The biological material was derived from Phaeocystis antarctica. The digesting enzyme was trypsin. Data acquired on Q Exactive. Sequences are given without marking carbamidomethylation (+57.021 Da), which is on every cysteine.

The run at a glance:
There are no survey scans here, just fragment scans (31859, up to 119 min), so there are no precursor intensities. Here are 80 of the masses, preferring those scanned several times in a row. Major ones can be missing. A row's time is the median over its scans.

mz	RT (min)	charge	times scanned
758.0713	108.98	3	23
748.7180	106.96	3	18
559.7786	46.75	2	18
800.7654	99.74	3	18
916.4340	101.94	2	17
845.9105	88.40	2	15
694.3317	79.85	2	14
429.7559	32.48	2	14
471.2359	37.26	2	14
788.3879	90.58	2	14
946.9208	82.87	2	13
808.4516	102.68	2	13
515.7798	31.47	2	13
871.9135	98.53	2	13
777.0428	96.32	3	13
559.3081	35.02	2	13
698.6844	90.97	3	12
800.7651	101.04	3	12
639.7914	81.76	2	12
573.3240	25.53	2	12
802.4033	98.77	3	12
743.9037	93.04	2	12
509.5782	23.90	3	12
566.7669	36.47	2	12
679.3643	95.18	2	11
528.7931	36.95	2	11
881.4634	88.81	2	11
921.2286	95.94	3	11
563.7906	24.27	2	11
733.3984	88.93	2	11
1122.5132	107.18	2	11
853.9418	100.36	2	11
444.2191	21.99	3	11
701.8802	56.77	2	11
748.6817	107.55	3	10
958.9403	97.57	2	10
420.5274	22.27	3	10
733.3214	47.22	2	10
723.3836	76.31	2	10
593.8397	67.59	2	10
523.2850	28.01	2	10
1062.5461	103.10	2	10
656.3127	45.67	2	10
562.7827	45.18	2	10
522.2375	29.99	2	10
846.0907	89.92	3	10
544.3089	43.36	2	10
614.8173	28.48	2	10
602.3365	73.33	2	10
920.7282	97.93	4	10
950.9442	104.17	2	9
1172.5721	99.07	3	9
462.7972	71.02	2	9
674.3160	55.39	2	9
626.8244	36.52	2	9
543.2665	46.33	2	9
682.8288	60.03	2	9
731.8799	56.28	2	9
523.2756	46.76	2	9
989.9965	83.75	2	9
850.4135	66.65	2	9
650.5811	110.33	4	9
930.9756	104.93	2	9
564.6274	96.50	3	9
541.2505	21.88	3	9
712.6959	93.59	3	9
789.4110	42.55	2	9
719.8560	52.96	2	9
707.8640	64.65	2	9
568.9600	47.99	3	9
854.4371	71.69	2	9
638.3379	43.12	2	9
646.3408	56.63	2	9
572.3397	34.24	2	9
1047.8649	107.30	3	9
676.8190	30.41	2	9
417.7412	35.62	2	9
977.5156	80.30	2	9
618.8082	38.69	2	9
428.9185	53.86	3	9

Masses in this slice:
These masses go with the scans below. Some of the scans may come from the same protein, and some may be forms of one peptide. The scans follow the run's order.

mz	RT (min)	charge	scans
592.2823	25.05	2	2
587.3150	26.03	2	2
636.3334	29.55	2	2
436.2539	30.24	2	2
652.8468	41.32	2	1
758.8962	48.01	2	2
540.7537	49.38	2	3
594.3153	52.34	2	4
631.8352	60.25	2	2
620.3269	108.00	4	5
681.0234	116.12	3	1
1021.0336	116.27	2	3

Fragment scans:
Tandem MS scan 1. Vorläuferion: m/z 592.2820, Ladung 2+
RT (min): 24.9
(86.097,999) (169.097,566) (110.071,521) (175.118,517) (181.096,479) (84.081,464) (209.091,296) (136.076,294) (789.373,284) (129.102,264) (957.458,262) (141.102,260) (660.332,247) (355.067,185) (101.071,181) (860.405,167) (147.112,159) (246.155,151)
Proposed peptides: {"EPPAEDAVEAR": "99%"}
Fragment matches: 175.118 y1, 246.155 y2, 660.332 y6, 789.373 y7, 860.405 y8, 957.458 y9, 209.091 b2-H2O

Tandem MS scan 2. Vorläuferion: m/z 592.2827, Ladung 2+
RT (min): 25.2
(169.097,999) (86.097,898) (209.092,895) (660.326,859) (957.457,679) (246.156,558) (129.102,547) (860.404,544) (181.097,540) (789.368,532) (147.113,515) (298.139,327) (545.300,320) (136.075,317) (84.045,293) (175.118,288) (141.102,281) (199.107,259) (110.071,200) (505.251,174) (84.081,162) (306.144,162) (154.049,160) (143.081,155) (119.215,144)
The same precursor as scan 1 and at about the same time. The peaks in common include that scan's y1, y2, y6, y7, y8 and y9.
Proposed peptides: {"EPPAEDAVEAR": "99%"}
Fragment matches: 175.118 y1, 246.156 y2, 545.300 y5, 660.326 y6, 789.368 y7, 860.404 y8, 957.457 y9, 209.092 b2-H2O, 306.144 b3-H2O, 199.107 a2, 141.102 internal PA-CO, 169.097 internal PA, 298.139 internal PAE, 84.045 imm E-H2O

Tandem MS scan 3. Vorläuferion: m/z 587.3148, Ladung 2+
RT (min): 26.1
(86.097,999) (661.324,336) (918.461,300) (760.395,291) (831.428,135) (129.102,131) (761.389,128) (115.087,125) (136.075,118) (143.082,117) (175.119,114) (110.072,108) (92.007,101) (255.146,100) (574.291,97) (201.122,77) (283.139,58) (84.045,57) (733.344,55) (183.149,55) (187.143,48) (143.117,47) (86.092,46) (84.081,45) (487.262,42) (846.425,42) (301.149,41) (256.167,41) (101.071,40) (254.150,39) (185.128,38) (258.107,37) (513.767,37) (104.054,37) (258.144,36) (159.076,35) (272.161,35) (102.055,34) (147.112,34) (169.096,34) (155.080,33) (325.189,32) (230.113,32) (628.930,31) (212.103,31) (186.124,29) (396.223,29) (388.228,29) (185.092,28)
Proposed peptides: {"AAISAVSSGASPR": "99%"}
Fragment matches: 175.119 y1, 487.262 y5, 574.291 y6, 661.324 y7, 760.395 y8, 831.428 y9, 918.461 y10, 143.082 b2, 256.167 b3, 255.146 y2-NH3, 325.189 b4-H2O, 396.223 b5-H2O, 115.087 a2, 159.076 internal SA, 185.092 internal SP, 185.128 internal AI, 201.122 internal IS, 254.150 internal AIS-H2O, 258.144 internal SAV, 272.161 internal AIS, 86.097 imm L/I

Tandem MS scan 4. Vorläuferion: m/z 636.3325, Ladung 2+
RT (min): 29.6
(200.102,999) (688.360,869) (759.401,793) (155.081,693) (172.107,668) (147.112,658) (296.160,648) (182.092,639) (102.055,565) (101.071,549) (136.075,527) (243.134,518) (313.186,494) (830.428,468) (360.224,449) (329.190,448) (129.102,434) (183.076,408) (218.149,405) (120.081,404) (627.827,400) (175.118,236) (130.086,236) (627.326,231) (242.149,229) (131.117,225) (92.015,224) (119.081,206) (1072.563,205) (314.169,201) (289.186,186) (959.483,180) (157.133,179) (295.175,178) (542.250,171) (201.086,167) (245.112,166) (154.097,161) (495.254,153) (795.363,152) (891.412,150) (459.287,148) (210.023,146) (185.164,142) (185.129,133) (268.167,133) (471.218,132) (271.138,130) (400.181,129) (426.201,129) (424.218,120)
Proposed peptides: {"QALEAAGGDVAAAK": "99%"}
Fragment matches: 147.112 y1, 218.149 y2, 289.186 y3, 360.224 y4, 459.287 y5, 688.360 y8, 759.401 y9, 830.428 y10, 959.483 y11, 1072.563 y12, 200.102 b2, 313.186 b3, 129.102 y1-H2O, 130.086 y1-NH3, 182.092 b2-H2O, 183.076 b2-NH3, 295.175 b3-H2O, 296.160 b3-NH3, 424.218 b4-H2O, 495.254 b5-H2O, 795.363 b9-H2O, 101.071 a1, 172.107 a2, 627.326 p-H2O(2+), 157.133 internal AL-CO, 185.129 internal AL, 201.086 internal EA, 242.149 internal VAA, 243.134 internal LE, 314.169 internal ALE, 102.055 imm E

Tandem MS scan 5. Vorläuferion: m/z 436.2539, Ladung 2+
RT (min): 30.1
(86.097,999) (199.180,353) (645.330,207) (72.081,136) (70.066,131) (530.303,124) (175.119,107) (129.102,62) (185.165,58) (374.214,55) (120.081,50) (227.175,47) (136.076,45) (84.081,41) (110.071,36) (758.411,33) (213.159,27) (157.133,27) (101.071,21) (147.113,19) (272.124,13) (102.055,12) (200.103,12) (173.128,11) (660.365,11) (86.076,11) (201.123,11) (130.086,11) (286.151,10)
Proposed peptides: {"LLDGVAQR": "99%"}
Fragment matches: 175.119 y1, 374.214 y3, 530.303 y5, 645.330 y6, 758.411 y7, 227.175 b2, 286.151 y2-NH3, 199.180 a2, 200.103 internal AQ, 272.124 internal DGV, 72.081 imm V, 86.097 imm L/I, 101.071 imm Q

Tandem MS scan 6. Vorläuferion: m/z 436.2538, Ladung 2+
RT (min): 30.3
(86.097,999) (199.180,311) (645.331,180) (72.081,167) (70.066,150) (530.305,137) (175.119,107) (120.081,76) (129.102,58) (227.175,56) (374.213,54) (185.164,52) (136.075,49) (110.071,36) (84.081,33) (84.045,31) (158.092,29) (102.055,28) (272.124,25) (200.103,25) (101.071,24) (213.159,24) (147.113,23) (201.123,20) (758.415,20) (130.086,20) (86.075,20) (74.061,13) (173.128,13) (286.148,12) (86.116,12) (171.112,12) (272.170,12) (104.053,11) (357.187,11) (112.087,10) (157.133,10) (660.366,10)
Same precursor as scan 5 and at about the same time. Shared peaks include that scan's b2, y1, y3, y5, y6 and y7.
Proposed peptides: {"LLDGVAQR": "99%"}
Fragment matches: 175.119 y1, 374.213 y3, 530.305 y5, 645.331 y6, 758.415 y7, 227.175 b2, 158.092 y1-NH3, 286.148 y2-NH3, 357.187 y3-NH3, 199.180 a2, 171.112 internal VA, 200.103 internal AQ, 272.124 internal DGV, 72.081 imm V, 84.045 imm Q-NH3, 86.097 imm L/I, 101.071 imm Q, 112.087 imm R-NH3

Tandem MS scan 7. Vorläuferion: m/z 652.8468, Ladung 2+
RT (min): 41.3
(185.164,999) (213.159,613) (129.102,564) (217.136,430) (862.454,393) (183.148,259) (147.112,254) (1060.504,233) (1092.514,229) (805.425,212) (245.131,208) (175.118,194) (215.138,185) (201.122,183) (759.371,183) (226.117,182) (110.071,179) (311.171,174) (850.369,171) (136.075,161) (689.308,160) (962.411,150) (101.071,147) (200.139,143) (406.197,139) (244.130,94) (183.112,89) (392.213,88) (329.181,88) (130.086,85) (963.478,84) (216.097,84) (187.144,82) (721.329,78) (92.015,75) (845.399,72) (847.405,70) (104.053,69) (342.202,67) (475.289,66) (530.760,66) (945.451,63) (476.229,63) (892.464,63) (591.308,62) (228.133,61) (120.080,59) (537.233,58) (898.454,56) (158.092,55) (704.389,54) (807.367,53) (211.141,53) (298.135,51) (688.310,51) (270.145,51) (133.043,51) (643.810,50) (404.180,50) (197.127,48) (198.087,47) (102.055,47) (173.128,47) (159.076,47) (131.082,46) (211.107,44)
Proposed peptides: {"VIEASCVAGTGLK": "99%"}
Fragment matches: 147.112 y1, 475.289 y5, 805.425 y8, 892.464 y9, 963.478 y10, 1092.514 y11, 213.159 b2, 342.202 b3, 759.371 b7, 129.102 y1-H2O, 130.086 y1-NH3, 185.164 a2, 198.087 internal GTG-H2O, 216.097 internal GTG, 228.133 internal VAG, 329.181 internal VAGT, 102.055 imm E, 133.043 imm C(cam)

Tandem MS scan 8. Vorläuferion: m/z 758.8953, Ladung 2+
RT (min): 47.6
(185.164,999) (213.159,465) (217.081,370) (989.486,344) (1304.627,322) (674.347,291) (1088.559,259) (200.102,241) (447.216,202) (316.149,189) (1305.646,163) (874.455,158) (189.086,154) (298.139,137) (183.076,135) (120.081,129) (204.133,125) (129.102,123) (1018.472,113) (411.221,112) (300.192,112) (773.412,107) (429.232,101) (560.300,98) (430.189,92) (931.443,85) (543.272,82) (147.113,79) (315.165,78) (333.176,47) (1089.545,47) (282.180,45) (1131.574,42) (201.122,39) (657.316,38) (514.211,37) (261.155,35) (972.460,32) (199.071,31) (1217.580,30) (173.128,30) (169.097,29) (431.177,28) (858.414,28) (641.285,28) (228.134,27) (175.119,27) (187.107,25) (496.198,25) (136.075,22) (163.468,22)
Proposed peptides: {"LVSEVDTVNLNEGK": "99%"}
Fragment matches: 147.113 y1, 204.133 y2, 333.176 y3, 447.216 y4, 560.300 y5, 674.347 y6, 773.412 y7, 874.455 y8, 989.486 y9, 1088.559 y10, 1217.580 y11, 1304.627 y12, 213.159 b2, 300.192 b3, 429.232 b4, 129.102 y1-H2O, 187.107 y2-NH3, 315.165 y3-H2O, 316.149 y3-NH3, 430.189 y4-NH3, 543.272 y5-NH3, 657.316 y6-NH3, 972.460 y9-NH3, 282.180 b3-H2O, 411.221 b4-H2O, 185.164 a2, 173.128 internal TV-CO, 189.086 internal SE-CO, 199.071 internal SE-H2O, 201.122 internal TV, 217.081 internal SE, 228.134 internal NL, 431.177 internal SEVD

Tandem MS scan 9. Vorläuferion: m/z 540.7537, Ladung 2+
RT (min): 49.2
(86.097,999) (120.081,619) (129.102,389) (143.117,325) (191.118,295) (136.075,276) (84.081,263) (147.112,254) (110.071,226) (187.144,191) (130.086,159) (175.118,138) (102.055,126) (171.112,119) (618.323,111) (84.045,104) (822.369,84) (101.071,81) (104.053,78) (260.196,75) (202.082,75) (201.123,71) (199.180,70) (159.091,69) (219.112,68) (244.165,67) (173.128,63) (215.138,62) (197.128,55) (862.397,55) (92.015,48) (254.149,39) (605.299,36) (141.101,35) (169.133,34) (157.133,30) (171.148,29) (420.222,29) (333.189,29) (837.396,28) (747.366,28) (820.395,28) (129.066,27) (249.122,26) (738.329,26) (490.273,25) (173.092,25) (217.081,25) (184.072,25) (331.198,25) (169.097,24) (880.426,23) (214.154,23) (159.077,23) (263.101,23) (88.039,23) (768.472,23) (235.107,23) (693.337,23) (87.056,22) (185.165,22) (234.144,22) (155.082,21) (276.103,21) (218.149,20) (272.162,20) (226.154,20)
Proposed peptides: {"AFDEPTSWK": "99%"}
Fragment matches: 147.112 y1, 333.189 y2, 420.222 y3, 618.323 y5, 747.366 y6, 862.397 y7, 219.112 b2, 129.102 y1-H2O, 130.086 y1-NH3, 191.118 a2, 84.045 imm E-H2O, 84.081 imm K-NH3, 88.039 imm D, 102.055 imm E, 120.081 imm F, 159.091 imm W

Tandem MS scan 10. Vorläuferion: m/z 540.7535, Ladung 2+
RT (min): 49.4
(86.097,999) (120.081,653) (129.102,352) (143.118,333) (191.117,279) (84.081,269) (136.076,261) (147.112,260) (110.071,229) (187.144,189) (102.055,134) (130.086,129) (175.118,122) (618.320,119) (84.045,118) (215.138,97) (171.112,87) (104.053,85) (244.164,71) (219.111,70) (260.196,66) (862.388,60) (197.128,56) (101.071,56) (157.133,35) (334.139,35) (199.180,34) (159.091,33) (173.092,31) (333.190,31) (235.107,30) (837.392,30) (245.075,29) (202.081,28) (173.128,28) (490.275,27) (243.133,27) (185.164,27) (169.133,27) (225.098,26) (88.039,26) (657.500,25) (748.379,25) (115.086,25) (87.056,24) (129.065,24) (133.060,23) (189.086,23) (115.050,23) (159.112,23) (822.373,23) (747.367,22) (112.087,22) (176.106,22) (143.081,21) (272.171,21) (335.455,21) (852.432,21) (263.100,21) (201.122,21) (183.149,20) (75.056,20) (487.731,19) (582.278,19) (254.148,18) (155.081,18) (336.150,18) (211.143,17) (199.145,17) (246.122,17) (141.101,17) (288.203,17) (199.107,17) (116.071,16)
Same precursor as scan 9 and at about the same time. Shared peaks include scan 9's b2, y1, y2, y5, y6 and y7.
Proposed peptides: {"AFDEPTSWK": "95%"}
Fragment matches: 147.112 y1, 333.190 y2, 618.320 y5, 747.367 y6, 862.388 y7, 219.111 b2, 334.139 b3, 129.102 y1-H2O, 130.086 y1-NH3, 191.117 a2, 84.045 imm E-H2O, 84.081 imm K-NH3, 88.039 imm D, 102.055 imm E, 120.081 imm F, 159.091 imm W

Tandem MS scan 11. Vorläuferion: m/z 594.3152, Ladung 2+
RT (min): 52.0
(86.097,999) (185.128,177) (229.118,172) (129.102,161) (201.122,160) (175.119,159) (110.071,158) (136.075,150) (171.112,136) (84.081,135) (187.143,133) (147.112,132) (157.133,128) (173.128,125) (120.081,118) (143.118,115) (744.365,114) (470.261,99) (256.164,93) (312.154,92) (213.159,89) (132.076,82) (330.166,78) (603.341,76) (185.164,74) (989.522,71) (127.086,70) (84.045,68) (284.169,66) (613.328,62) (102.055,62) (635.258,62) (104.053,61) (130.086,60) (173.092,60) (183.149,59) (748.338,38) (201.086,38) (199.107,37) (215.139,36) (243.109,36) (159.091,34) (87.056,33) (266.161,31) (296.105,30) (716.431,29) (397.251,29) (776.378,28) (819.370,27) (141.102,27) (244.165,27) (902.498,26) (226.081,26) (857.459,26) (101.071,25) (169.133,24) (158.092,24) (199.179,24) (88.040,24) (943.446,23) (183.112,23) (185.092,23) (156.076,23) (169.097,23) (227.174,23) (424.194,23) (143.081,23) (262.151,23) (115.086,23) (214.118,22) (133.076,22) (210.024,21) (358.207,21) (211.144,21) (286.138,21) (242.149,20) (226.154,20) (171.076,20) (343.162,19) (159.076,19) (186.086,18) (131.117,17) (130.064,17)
Proposed peptides: {"TPSDAIELVSR": "99%"}
Fragment matches: 175.119 y1, 262.151 y2, 603.341 y5, 716.431 y6, 902.498 y8, 989.522 y9, 199.107 b2, 286.138 b3, 158.092 y1-NH3, 171.112 a2, 84.045 imm E-H2O, 86.097 imm L/I, 88.040 imm D, 102.055 imm E

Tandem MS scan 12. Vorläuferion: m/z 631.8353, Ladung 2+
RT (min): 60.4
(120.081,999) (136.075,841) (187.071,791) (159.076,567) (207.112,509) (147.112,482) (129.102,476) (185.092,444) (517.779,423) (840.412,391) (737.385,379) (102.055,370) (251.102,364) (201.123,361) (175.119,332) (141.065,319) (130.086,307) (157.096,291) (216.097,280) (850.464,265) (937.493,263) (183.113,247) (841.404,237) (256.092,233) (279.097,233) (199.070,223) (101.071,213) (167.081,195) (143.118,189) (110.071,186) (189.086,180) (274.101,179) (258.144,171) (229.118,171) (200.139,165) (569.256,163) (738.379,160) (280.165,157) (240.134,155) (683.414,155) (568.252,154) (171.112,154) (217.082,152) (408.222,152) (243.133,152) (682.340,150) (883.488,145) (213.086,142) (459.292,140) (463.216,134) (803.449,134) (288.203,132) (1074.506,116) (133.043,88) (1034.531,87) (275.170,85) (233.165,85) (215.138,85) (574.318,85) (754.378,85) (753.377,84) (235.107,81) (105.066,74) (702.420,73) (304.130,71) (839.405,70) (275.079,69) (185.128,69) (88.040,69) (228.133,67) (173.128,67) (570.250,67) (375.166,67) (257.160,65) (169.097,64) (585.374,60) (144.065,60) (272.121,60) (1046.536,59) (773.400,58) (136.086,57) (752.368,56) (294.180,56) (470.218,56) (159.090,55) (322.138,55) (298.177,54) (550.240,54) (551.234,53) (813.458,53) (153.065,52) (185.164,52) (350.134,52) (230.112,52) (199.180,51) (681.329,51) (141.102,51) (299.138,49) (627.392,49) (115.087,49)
Proposed peptides: {"LDPSIYDAIQK": "99%"}
Fragment matches: 147.112 y1, 275.170 y2, 459.292 y4, 574.318 y5, 737.385 y6, 850.464 y7, 937.493 y8, 517.779 y9(2+), 229.118 b2, 129.102 y1-H2O, 130.086 y1-NH3, 257.160 y2-H2O, 258.144 y2-NH3, 201.123 a2, 298.177 a3, 350.134 internal YDA, 463.216 internal IYDA, 88.040 imm D, 101.071 imm Q, 136.075 imm Y

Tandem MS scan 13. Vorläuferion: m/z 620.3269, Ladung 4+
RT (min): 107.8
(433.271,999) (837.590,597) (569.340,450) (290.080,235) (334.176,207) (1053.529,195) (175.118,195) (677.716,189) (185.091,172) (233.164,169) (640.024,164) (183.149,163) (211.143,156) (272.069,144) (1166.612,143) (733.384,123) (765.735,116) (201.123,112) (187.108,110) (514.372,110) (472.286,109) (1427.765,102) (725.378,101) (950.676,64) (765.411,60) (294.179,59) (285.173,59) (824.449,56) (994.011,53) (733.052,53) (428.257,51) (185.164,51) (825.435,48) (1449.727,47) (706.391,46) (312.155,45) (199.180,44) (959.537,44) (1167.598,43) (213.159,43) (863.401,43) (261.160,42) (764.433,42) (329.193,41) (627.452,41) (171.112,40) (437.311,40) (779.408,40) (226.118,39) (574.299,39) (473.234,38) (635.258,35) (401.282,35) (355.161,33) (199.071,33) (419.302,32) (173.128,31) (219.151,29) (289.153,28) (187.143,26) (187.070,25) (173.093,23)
Proposed peptides: {"SPPPLFDFKPQELFEHPPSIR": "90%"}
Fragment matches: 175.118 y1, 472.286 y4, 569.340 y5, 285.173 y5(2+), 706.391 y6, 725.378 y12(2+), 994.011 y16(2+), 733.052 y18(3+), 574.299 y19(4+), 185.091 b2, 355.161 internal PQE, 733.384 y18(3+) 13C

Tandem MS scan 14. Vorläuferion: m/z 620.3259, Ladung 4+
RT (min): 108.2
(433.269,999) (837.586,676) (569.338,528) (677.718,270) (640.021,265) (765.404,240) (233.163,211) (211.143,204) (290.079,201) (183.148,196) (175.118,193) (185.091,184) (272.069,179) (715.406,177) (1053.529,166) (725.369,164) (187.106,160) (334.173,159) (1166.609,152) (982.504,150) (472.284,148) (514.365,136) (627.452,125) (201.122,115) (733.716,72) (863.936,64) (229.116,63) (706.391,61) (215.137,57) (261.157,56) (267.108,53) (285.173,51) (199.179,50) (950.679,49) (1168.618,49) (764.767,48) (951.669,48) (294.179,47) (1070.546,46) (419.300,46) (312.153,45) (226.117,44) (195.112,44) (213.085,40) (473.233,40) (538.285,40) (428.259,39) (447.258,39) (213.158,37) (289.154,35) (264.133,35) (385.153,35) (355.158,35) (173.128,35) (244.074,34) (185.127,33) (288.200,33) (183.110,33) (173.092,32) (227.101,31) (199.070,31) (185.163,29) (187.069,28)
The same precursor as scan 13 and at about the same time. Recurring here: that scan's b2, y1, y4, y5, y5(2+), y6 and y12(2+).
Proposed peptides: {"SPPPLFDFKPQELFEHPPSIR": "90%"}
Fragment matches: 175.118 y1, 288.200 y2, 472.284 y4, 569.338 y5, 285.173 y5(2+), 706.391 y6, 982.504 y8, 725.369 y12(2+), 765.404 y19(3+), 185.091 b2, 264.133 b3-H2O, 355.158 internal PQE, 473.233 internal PLFD

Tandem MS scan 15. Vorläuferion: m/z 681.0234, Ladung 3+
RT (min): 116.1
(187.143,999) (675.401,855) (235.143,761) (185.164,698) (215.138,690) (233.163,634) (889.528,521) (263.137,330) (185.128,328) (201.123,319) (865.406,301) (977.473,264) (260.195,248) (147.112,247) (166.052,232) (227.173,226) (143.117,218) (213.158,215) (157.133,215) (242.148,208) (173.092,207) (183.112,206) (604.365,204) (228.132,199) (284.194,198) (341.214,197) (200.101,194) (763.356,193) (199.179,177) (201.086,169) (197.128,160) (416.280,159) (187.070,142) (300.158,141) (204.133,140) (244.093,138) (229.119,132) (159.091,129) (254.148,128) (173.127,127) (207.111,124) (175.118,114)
Proposed peptides: {"YVIGGGM[Oxidation]ETEVTLATSGVLK": "90%"}
Fragment matches: 147.112 y1, 260.195 y2, 416.280 y4, 604.365 y6, 675.401 y7, 889.528 y9, 263.137 b2, 235.143 a2, 228.132 internal IGG

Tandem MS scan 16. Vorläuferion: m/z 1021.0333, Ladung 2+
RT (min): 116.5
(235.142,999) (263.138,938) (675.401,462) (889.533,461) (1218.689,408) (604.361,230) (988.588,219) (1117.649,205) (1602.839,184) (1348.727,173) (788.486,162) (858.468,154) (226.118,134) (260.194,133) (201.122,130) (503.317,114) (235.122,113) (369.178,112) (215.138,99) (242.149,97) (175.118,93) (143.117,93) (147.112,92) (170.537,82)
Same neutral mass as scan 15, at another charge and at about the same time. Recurring here: that scan's b2, y1, y2, y6, y7 and y9.
Proposed peptides: {"YVIGGGM[Oxidation]ETEVTLATSGVLK": "99%"}
Fragment matches: 147.112 y1, 260.194 y2, 503.317 y5, 604.361 y6, 675.401 y7, 788.486 y8, 889.533 y9, 988.588 y10, 1117.649 y11, 1218.689 y12, 263.138 b2, 235.142 a2, 201.122 internal VT, 215.138 internal TL

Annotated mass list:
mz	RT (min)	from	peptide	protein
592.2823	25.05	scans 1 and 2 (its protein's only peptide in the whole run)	EPPAEDAVEAR	Uncharacterized protein (A0A7S0HNP2) (rests on one peptide)
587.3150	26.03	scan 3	AAISAVSSGASPR	histidine kinase (A0A7S0I051)
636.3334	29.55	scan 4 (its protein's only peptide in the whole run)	QALEAAGGDVAAAK	Uncharacterized protein (A0A7S0HAY9) (rests on one peptide)
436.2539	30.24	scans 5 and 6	LLDGVAQR	atpD
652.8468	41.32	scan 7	VIEASCVAGTGLK	histidine kinase (A0A7S0I051)
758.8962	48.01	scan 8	LVSEVDTVNLNEGK	Mitochondrial outer membrane protein porin (A0A7S0HNL0)
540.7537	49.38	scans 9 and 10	AFDEPTSWK	histidine kinase (A0A7S0I051)
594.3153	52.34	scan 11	TPSDAIELVSR	Protein kinase domain-containing protein (A0A7S0EVW3)
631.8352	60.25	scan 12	LDPSIYDAIQK	Vesicle-fusing ATPase (A0A7S0EUH4)
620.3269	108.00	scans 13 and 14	SPPPLFDFKPQELFEHPPSIR	Protein kinase domain-containing protein (A0A7S0EVW3)
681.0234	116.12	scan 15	YVIGGGM[Oxidation]ETEVTLATSGVLK	Mitochondrial outer membrane protein porin (A0A7S0HNL0)
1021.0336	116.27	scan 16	YVIGGGM[Oxidation]ETEVTLATSGVLK	Mitochondrial outer membrane protein porin (A0A7S0HNL0)

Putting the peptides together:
- Scans 3, 7, 9 and 10: 3 peptides of histidine kinase (PANT1444_LOCUS18853, A0A7S0I051). These scans cover residues 87-99, 651-659 and 661-673 of its 802 residues.
- Scans 8, 15 and 16: 2 peptides of Mitochondrial outer membrane protein porin (PANT1444_LOCUS14266, A0A7S0HNL0). These scans cover residues 80-99 and 282-295 of its 306 residues.
- Scans 11, 13 and 14: 2 peptides of Protein kinase domain-containing protein (PANT1444_LOCUS13270, A0A7S0EVW3). These scans cover residues 288-298 and 334-354 of its 367 residues.